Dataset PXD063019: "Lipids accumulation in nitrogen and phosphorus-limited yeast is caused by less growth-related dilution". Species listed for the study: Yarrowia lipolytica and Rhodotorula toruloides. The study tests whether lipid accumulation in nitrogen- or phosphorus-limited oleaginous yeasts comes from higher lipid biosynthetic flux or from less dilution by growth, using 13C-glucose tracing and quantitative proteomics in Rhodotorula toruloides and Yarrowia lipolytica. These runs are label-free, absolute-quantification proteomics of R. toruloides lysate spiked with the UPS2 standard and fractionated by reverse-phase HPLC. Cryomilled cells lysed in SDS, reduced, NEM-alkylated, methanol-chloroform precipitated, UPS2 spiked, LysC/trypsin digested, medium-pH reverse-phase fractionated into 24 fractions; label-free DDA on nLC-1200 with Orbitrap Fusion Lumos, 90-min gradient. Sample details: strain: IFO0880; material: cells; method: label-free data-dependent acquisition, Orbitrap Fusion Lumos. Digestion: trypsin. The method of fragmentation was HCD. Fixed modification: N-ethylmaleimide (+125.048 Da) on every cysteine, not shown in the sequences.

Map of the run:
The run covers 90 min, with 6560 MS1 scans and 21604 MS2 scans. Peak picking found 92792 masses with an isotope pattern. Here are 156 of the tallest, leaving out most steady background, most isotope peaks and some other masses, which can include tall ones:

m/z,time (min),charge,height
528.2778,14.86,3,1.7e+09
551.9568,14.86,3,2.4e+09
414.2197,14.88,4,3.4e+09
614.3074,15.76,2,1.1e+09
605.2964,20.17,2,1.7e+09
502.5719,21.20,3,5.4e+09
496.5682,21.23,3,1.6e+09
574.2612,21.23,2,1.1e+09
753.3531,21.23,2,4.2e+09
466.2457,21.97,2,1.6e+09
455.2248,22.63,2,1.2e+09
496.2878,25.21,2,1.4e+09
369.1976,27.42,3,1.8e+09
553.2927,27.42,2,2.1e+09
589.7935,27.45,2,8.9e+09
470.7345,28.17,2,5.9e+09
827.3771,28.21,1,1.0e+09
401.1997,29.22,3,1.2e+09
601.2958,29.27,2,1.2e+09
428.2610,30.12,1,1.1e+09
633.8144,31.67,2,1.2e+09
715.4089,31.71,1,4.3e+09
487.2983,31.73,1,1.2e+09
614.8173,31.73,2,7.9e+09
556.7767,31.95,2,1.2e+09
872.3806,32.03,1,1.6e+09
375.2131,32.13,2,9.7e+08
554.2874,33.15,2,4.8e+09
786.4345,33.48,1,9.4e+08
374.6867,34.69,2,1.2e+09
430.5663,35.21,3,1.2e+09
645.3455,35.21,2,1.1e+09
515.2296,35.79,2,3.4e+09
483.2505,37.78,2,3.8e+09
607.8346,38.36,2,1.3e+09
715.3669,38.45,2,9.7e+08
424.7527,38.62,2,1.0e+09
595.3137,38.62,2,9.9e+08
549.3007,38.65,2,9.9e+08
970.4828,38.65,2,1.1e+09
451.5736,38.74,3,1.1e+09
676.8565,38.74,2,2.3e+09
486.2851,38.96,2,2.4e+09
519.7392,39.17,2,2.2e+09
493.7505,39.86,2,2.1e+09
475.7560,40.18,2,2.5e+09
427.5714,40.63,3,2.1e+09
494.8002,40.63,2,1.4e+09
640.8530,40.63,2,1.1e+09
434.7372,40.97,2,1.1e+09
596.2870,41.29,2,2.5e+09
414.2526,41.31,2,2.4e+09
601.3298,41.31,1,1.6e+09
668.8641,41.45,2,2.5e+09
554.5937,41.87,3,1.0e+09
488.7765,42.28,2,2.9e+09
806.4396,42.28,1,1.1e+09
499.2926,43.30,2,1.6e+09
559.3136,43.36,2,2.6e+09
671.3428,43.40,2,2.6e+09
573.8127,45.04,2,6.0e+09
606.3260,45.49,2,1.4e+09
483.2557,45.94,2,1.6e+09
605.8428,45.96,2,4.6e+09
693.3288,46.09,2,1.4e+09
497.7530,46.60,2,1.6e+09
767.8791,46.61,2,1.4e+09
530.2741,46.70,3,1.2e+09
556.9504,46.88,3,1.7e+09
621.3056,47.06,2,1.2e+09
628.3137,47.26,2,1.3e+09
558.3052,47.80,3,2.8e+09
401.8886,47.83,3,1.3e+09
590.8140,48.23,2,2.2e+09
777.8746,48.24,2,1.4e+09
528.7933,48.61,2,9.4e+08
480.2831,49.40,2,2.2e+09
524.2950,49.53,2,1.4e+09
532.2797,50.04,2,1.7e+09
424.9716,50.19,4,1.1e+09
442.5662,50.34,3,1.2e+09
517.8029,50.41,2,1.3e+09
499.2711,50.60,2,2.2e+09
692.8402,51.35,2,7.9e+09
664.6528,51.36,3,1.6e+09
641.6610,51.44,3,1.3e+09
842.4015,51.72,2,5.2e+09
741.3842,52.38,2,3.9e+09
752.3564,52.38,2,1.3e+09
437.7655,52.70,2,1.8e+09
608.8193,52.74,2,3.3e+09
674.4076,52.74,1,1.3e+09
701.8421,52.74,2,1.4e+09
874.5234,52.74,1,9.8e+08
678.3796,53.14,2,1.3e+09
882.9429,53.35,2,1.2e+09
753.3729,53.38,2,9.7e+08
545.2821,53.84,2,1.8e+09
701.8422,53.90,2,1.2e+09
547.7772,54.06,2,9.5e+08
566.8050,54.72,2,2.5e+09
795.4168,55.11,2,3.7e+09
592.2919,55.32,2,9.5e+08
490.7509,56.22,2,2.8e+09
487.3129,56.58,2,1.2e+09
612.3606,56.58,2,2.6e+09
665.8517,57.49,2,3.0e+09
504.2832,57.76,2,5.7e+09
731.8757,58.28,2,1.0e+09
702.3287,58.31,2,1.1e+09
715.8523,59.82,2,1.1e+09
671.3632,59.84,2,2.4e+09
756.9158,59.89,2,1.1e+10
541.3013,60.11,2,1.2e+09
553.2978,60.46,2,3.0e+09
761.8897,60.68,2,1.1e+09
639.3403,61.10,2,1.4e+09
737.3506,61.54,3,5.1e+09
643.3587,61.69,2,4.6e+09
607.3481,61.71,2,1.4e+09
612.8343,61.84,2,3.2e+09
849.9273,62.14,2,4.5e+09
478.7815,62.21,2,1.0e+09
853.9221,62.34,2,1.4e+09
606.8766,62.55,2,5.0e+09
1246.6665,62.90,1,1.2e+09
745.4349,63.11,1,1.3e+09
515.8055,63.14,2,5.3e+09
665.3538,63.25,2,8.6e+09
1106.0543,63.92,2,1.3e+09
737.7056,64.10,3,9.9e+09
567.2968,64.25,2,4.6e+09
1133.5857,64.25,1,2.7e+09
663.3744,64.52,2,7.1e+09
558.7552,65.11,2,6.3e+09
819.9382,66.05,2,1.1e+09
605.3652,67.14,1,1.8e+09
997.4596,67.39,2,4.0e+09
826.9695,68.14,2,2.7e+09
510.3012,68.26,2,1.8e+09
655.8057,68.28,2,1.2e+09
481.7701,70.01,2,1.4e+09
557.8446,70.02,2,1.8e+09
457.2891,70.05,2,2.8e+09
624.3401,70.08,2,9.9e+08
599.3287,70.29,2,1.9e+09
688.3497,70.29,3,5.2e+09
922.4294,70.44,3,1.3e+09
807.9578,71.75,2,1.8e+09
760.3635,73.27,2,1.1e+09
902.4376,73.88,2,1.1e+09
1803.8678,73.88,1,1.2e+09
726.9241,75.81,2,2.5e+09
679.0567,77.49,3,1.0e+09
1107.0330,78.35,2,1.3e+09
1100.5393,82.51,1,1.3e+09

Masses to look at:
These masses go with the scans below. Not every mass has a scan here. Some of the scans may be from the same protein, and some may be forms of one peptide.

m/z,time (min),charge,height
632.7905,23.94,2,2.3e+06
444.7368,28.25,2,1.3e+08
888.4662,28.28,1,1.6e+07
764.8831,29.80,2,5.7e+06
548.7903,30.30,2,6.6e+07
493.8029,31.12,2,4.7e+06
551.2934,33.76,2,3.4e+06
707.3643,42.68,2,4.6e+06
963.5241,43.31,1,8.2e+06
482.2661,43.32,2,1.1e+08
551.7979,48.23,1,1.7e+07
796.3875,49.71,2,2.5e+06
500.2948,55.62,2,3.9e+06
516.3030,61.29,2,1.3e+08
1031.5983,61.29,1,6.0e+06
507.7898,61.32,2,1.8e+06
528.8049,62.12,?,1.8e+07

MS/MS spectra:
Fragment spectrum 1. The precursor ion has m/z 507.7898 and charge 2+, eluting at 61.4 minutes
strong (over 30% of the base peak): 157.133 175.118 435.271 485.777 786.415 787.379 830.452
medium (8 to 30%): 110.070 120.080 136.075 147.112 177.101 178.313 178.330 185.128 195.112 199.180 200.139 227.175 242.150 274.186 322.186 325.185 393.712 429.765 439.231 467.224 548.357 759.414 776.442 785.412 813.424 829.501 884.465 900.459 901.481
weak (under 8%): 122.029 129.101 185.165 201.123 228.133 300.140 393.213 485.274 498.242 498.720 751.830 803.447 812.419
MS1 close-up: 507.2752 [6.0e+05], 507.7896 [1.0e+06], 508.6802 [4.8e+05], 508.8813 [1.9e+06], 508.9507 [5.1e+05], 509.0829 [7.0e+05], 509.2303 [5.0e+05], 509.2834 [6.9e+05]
Fragment matches: 175.118: y1 +R, 322.186: y2 +F, 435.271: y3 +L, 548.357: y4 +L, 759.414: y6 +N(-nh3)N, 830.452: y7 +A, 185.128: b2 +AI, 467.224: b5 +AN(-nh3)N, 813.424: y7-NH3, 157.133: a2, 439.231: a5, 120.080: Imm-F
Top candidate: AIAN(-nh3)NLLFR
Conf.: 35%
Other candidates: AIANN(-nh3)LLFR, 35%
The fragments leave the site open.
From: cAMP-dependent protein kinase regulatory subunit (FGENESH: predicted gene_6.472, A0A0K3CD72), if the peptide is right

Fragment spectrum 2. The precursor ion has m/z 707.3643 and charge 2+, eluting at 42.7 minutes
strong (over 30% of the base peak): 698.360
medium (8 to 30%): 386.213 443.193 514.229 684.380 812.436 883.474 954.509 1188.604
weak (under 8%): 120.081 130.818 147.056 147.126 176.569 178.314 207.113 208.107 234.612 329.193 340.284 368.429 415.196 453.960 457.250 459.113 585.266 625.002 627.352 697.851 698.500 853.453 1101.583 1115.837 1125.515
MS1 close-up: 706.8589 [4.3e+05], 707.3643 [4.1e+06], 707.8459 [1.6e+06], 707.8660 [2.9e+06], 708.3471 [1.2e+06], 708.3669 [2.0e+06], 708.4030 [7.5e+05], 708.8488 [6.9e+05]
Fragment matches: 329.193: y3 +PGR, 386.213: y4 +G, 457.250: y5 +A, 627.352: y7 +GL, 684.380: y8 +G, 812.436: y9 +Q, 883.474: y10 +A, 954.509: y11 +A, 1101.583: y12 +F, 1188.604: y13 +S, 208.107: b2-H2O, 443.193: b4-NH3, 514.229: b5-NH3, 585.266: b6-NH3, 698.360: precursor-H2O^2, 120.081: Imm-F
Top candidate: QPSFAAQGGLAGPGR
Conf.: 99%
From: GDP-mannose transporter (FGENESH: predicted gene_2.558, A0A0K3C9F4)

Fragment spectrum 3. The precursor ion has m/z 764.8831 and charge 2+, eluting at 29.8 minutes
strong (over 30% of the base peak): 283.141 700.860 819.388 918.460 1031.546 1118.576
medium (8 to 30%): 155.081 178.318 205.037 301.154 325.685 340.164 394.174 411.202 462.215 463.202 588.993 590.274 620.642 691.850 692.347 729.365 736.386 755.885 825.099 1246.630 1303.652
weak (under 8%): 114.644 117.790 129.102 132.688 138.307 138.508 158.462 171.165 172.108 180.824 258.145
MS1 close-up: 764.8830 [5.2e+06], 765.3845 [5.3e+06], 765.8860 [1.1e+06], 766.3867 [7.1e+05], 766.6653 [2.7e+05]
Fragment matches: 462.215: y4, 590.274: y5 +Q, 819.388: y7 +TQ, 918.460: y8 +V, 1031.546: y9 +L, 1118.576: y10 +S, 1246.630: y11 +Q, 1303.652: y12 +G, 700.860: y13^2 +P, 729.365: y14^2 +G, 283.141: b4, 411.202: b5 +Q, 129.102: y1-H2O, 258.145: y2-H2O, 691.850: y13-H2O^2, 692.347: y13-NH3^2, 394.174: b5-NH3, 755.885: precursor-H2O^2, 155.081: int GP, 340.164: int GPGQ
Top candidate: AGPGQSLVTQQGEEK
Conf.: 99%
From: cAMP-dependent protein kinase regulatory subunit (FGENESH: predicted gene_6.472, A0A0K3CD72)

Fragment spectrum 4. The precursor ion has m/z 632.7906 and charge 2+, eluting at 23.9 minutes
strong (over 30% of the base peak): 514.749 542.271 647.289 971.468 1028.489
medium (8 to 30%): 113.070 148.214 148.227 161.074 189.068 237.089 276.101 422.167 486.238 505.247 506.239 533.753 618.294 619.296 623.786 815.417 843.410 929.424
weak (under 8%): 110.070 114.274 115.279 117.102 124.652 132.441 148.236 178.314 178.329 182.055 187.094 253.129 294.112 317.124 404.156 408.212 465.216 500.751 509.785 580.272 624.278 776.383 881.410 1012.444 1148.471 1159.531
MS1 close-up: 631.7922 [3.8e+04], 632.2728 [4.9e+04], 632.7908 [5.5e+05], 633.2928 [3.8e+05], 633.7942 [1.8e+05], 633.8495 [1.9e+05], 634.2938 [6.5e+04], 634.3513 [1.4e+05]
Fragment matches: 237.089: y2 +MS, 294.112: y3 +G, 422.167: y4 +Q, 618.294: y6 +PV, 1012.444: y10, 253.129: b2 +VH(ox), 647.289: b6, 843.410: b8 +PV, 971.468: b9 +Q, 486.238: b9^2, 1028.489: b10 +G, 514.749: b10^2, 1159.531: b11 +M, 580.272: b11^2, 276.101: y3-H2O, 404.156: y4-H2O, 1148.471: y11-NH3, 506.239: b10-NH3^2, 619.296: a6, 815.417: a8, 623.786: precursor-H2O^2, 624.278: precursor-NH3^2, 161.074: int GM-CO, 189.068: int GM, 110.070: Imm-H
Top candidate: VH(ox)EGAHPVQGMS
Conf.: 75%
From: BY PROTMAP: gi|472587548|gb|EMS25044.1| protein of GFA family [Rhodosporidium toruloides NP11] gi|647398596|emb|CDR42637.1| RHTO0S07e02432g1_1 [Rhodosporidium toruloides] (FGENESH: predicted gene_7.46, A0A0K3CH05), if the peptide is right

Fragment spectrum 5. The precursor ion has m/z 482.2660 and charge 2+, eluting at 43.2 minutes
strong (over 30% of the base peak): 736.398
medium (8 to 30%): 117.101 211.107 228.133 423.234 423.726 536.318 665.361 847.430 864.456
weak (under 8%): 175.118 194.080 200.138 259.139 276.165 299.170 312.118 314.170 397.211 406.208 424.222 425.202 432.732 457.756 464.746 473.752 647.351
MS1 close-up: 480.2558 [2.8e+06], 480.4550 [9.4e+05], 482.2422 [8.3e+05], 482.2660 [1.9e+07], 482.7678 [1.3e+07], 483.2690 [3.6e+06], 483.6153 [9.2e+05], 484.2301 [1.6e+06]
Fragment matches: 175.118: y1 +R, 276.165: y2 +T, 423.234: y3 +F, 536.318: y4 +L, 665.361: y5 +E, 736.398: y6 +A, 864.456: y7 +Q, 432.732: y7^2, 228.133: b2 +VQ, 299.170: b3 +A, 259.139: y2-NH3, 406.208: y3-NH3, 647.351: y5-H2O, 847.430: y7-NH3, 423.726: y7-H2O^2, 424.222: y7-NH3^2, 211.107: b2-NH3, 200.138: a2, 473.752: precursor-NH3^2, 314.170: int AEL
Top candidate: VQAELFTR
Conf.: 99%
From: BY PROTMAP: gi|472587548|gb|EMS25044.1| protein of GFA family [Rhodosporidium toruloides NP11] gi|647398596|emb|CDR42637.1| RHTO0S07e02432g1_1 [Rhodosporidium toruloides] (FGENESH: predicted gene_7.46, A0A0K3CH05)

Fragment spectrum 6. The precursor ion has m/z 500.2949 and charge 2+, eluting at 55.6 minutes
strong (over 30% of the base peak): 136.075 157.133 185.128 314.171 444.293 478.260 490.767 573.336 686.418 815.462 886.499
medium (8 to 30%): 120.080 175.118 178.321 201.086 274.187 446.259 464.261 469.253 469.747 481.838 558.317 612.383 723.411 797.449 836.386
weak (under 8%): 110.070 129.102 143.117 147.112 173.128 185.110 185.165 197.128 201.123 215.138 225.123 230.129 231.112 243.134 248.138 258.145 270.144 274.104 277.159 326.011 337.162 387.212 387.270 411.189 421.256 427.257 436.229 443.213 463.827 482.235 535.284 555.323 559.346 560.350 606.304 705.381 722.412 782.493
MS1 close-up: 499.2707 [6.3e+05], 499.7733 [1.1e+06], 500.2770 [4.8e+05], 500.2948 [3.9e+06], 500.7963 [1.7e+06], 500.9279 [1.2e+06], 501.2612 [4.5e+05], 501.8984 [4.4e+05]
Fragment matches: 175.118: y1 +R, 274.187: y2 +V, 387.270: y3 +I, 444.293: y4 +G, 573.336: y5 +E, 686.418: y6 +L, 815.462: y7 +E, 886.499: y8 +A, 185.128: b2 +LA, 314.171: b3 +E, 427.257: b4 +L, 555.323: y5-H2O, 797.449: y7-H2O, 157.133: a2, 201.086: int AE, 215.138: int EL-CO, 225.123: int EL-H2O, 243.134: int EL, 443.213: int AELE
Top candidate: LAELEGIVR
Conf.: 99%
From: ABC transporter ATP-binding protein (Rt10032_c06g2845, A0A511KEM6)

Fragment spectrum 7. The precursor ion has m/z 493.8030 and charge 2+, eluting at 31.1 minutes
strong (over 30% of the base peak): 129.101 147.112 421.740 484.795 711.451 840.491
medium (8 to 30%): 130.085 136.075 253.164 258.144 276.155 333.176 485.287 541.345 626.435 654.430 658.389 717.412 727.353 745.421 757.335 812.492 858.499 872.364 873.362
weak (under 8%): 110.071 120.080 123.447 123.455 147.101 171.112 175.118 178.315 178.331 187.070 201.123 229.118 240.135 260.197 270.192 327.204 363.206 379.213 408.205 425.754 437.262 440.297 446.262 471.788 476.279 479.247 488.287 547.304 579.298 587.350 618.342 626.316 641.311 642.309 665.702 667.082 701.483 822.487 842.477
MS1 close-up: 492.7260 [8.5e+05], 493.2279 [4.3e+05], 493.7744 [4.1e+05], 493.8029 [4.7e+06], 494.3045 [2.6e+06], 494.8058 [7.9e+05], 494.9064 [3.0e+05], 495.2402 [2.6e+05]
Fragment matches: 147.112: y1 +K, 276.155: y2 +E, 333.176: y3 +G, 446.262: y4 +L, 547.304: y5 +T, 618.342: y6 +A, 717.412: y7 +V, 437.262: y8^2 +R, 270.192: b2 +LR, 440.297: b4 +VA, 541.345: b5 +T, 654.430: b6 +L, 711.451: b7 +G, 840.491: b8 +E, 129.101: y1-H2O, 130.085: y1-NH3, 258.144: y2-H2O, 253.164: b2-NH3, 822.487: b8-H2O, 626.435: a6, 484.795: precursor-H2O^2, 485.287: precursor-NH3^2, 171.112: int VA, 187.070: int GE
Top candidate: LRVATLGEK
Conf.: 99%
From: cAMP-dependent protein kinase regulatory subunit (FGENESH: predicted gene_6.472, A0A0K3CD72)

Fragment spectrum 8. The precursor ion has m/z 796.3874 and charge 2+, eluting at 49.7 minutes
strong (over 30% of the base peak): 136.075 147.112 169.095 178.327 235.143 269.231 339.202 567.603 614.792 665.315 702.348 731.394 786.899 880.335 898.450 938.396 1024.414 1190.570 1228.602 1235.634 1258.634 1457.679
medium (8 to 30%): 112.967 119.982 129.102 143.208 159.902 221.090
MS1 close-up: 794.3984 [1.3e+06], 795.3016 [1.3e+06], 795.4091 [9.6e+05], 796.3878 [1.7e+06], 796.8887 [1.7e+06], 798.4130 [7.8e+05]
Fragment matches: no ion series assigned
Top candidate: unassigned

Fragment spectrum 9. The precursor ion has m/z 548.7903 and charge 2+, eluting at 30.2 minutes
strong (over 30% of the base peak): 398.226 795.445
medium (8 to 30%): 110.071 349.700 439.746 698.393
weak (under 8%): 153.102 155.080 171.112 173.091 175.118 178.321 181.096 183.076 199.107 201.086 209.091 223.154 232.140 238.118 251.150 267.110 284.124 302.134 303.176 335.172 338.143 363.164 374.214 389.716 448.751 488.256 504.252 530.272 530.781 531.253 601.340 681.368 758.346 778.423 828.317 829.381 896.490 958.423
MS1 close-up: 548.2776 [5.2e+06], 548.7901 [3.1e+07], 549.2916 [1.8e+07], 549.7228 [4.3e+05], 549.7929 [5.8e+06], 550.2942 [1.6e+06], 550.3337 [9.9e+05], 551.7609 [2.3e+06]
Fragment matches: 175.118: y1 +R, 232.140: y2 +G, 303.176: y3 +A, 374.214: y4 +A, 488.256: y5 +N, 601.340: y6 +L, 698.393: y7 +P, 349.700: y7^2, 795.445: y8 +P, 398.226: y8^2, 896.490: y9 +T, 448.751: y9^2, 201.086: b2 +EA, 302.134: b3 +T, 681.368: y7-NH3, 778.423: y8-NH3, 389.716: y8-NH3^2, 439.746: y9-H2O^2, 183.076: b2-H2O, 284.124: b3-H2O, 173.091: a2, 171.112: int TP-CO, 181.096: int TP-H2O, 199.107: int TP
Top candidate: EATPPLNAAGR
Conf.: 99%
From: cAMP-dependent protein kinase regulatory subunit (FGENESH: predicted gene_6.472, A0A0K3CD72)

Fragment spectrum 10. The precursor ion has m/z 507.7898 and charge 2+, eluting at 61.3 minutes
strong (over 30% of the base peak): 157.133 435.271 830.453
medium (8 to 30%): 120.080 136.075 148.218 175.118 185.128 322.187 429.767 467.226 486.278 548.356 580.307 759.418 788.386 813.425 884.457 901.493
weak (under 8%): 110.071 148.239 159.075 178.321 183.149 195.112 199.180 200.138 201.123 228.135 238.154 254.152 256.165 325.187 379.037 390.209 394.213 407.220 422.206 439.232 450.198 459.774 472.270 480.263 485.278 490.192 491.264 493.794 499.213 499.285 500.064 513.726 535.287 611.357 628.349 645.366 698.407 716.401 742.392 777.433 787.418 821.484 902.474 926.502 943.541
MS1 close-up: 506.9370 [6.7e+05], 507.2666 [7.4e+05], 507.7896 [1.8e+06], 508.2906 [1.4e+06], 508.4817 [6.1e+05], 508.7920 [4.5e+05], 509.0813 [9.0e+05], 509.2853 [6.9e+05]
Fragment matches: 175.118: y1 +R, 322.187: y2 +F, 435.271: y3 +L, 548.356: y4 +L, 645.366: y5 +N(-nh3), 759.418: y6 +N, 830.453: y7 +A, 943.541: y8 +I, 472.270: y8^2, 185.128: b2 +AI, 256.165: b3 +A, 467.226: b5 +NN(-nh3), 580.307: b6 +L, 628.349: y5-NH3, 742.392: y6-NH3, 813.425: y7-NH3, 407.220: y7-NH3^2, 926.502: y8-NH3, 238.154: b3-H2O, 450.198: b5-NH3, 157.133: a2, 439.232: a5, 499.285: precursor-NH3^2, 120.080: Imm-F
Top candidate: AIANN(-nh3)LLFR
Conf.: 70%
From: cAMP-dependent protein kinase regulatory subunit (FGENESH: predicted gene_6.472, A0A0K3CD72), if the peptide is right

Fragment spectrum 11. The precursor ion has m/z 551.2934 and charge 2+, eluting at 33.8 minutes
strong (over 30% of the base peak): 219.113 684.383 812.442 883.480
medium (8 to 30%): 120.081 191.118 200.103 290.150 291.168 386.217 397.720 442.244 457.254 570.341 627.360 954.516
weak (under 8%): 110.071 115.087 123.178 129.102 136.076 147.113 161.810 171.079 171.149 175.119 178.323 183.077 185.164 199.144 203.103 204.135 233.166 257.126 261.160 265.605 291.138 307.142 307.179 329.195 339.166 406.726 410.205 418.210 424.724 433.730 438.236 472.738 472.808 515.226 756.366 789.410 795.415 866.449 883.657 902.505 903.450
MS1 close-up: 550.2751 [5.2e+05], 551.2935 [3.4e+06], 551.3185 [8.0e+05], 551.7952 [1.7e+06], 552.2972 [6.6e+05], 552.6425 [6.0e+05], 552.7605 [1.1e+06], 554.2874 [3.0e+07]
Compared with scan 2, this peptide measures about 312.14 Da lighter. Shared peaks include that scan's y3, y4, y5, y7, y8, y9, y10 and y11.
Fragment matches: 175.119: y1 +R, 329.195: y3 +PG, 386.217: y4 +G, 457.254: y5 +A, 570.341: y6 +L, 627.360: y7 +G, 684.383: y8 +G, 812.442: y9 +Q, 406.726: y9^2, 883.480: y10 +A, 442.244: y10^2, 954.516: y11 +A, 219.113: b2 +FA, 290.150: b3 +A, 418.210: b4 +Q, 795.415: y9-NH3, 866.449: y10-NH3, 433.730: y10-NH3^2, 515.226: b6-NH3, 756.366: b9-NH3, 191.118: a2, 200.103: int AQ, 257.126: int AQG, 120.081: Imm-F
Top candidate: FAAQGGLAGPGR
Conf.: 99%
From: GDP-mannose transporter (FGENESH: predicted gene_2.558, A0A0K3C9F4)

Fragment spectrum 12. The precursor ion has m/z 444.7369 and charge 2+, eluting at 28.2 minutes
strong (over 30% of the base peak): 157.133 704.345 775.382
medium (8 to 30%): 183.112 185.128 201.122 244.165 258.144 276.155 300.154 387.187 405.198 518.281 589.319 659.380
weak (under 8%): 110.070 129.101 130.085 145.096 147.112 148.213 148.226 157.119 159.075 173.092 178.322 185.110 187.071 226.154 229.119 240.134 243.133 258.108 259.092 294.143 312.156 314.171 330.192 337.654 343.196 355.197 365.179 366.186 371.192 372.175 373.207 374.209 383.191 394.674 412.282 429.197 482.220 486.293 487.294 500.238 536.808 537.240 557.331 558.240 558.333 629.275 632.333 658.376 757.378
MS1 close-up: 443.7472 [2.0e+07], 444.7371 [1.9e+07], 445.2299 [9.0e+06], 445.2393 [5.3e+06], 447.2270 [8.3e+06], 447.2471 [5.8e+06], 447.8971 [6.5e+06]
Fragment matches: 147.112: y1 +K, 276.155: y2 +E, 405.198: y3 +E, 518.281: y4 +L, 589.319: y5 +A, 704.345: y6 +D, 775.382: y7 +A, 185.128: b2 +IA, 300.154: b3 +D, 371.192: b4 +A, 129.101: y1-H2O, 130.085: y1-NH3, 258.144: y2-H2O, 387.187: y3-H2O, 757.378: y7-H2O, 157.133: a2, 343.196: a4, 159.075: int AD-CO, 187.071: int AD, 243.133: int LE, 258.108: int ADA, 259.092: int EE, 314.171: int ALE, 372.175: int LEE, 429.197: int DALE
Top candidate: IADALEEK
Conf.: 99%
From: cAMP-dependent protein kinase regulatory subunit (FGENESH: predicted gene_6.472, A0A0K3CD72)

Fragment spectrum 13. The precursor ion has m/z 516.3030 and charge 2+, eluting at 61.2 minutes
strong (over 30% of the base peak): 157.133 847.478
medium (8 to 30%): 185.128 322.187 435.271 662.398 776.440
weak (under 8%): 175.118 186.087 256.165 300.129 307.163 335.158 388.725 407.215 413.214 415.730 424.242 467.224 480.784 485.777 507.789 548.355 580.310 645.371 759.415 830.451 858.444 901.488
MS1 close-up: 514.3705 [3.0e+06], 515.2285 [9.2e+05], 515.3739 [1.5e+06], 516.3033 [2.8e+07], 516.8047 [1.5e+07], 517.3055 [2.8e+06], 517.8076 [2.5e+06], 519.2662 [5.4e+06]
Fragment matches: 175.118: y1 +R, 322.187: y2 +F, 435.271: y3 +L, 548.355: y4 +L, 662.398: y5 +N, 776.440: y6 +N, 388.725: y6^2, 847.478: y7 +A, 424.242: y7^2, 480.784: y8^2 +I, 185.128: b2 +AI, 256.165: b3 +A, 645.371: y5-NH3, 759.415: y6-NH3, 830.451: y7-NH3, 415.730: y7-NH3^2, 467.224: b5-NH3, 580.310: b6-NH3, 157.133: a2, 507.789: precursor-NH3^2, 186.087: int AN, 300.129: int ANN, 413.214: int IANN
Top candidate: AIANNLLFR
Conf.: 99%
From: cAMP-dependent protein kinase regulatory subunit (FGENESH: predicted gene_6.472, A0A0K3CD72)

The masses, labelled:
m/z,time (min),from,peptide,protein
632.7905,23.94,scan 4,VH(ox)EGAHPVQGMS (uncertain),"BY PROTMAP: gi|472587548|gb|EMS25044.1| protein of GFA family [Rhodosporidium toruloides NP11] gi|647398596|emb|CDR42637.1| RHTO0S07e02432g1_1 [Rhodosporidium toruloides] (A0A0K3CH05), if the peptide is right"
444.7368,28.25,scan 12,IADALEEK,cAMP-dependent protein kinase regulatory subunit (A0A0K3CD72)
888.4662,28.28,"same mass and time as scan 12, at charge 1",IADALEEK,cAMP-dependent protein kinase regulatory subunit (A0A0K3CD72)
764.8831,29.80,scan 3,AGPGQSLVTQQGEEK,cAMP-dependent protein kinase regulatory subunit (A0A0K3CD72)
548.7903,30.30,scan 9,EATPPLNAAGR,cAMP-dependent protein kinase regulatory subunit (A0A0K3CD72)
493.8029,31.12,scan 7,LRVATLGEK,cAMP-dependent protein kinase regulatory subunit (A0A0K3CD72)
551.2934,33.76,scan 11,FAAQGGLAGPGR,GDP-mannose transporter (A0A0K3C9F4)
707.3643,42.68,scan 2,QPSFAAQGGLAGPGR,GDP-mannose transporter (A0A0K3C9F4)
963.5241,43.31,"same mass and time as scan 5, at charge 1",VQAELFTR,BY PROTMAP: gi|472587548|gb|EMS25044.1| protein of GFA family [Rhodosporidium toruloides NP11] gi|647398596|emb|CDR42637.1| RHTO0S07e02432g1_1 [Rhodosporidium toruloides] (A0A0K3CH05)
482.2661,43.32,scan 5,VQAELFTR,BY PROTMAP: gi|472587548|gb|EMS25044.1| protein of GFA family [Rhodosporidium toruloides NP11] gi|647398596|emb|CDR42637.1| RHTO0S07e02432g1_1 [Rhodosporidium toruloides] (A0A0K3CH05)
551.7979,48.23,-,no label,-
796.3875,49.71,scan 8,no label,-
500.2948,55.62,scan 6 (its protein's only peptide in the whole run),LAELEGIVR,ABC transporter ATP-binding protein (A0A511KEM6) (rests on one peptide)
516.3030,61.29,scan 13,AIANNLLFR,cAMP-dependent protein kinase regulatory subunit (A0A0K3CD72)
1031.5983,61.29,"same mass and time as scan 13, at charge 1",AIANNLLFR,cAMP-dependent protein kinase regulatory subunit (A0A0K3CD72)
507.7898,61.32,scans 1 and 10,AIANN(-nh3)LLFR (uncertain),"cAMP-dependent protein kinase regulatory subunit (A0A0K3CD72), if the peptide is right"
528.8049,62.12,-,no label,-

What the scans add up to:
- Scans 2 and 11: 2 peptides of GDP-mannose transporter (FGENESH: predicted gene_2.558, A0A0K3C9F4). These scans cover residues 27-41 of its 382 residues.
- Scans 3, 7, 9, 12 and 13: 5 peptides of cAMP-dependent protein kinase regulatory subunit (FGENESH: predicted gene_6.472, A0A0K3CD72). These scans cover residues 3-13, 243-251, 307-321, 399-406 and 483-491 of its 551 residues. Scans 1 and 10 may belong here too.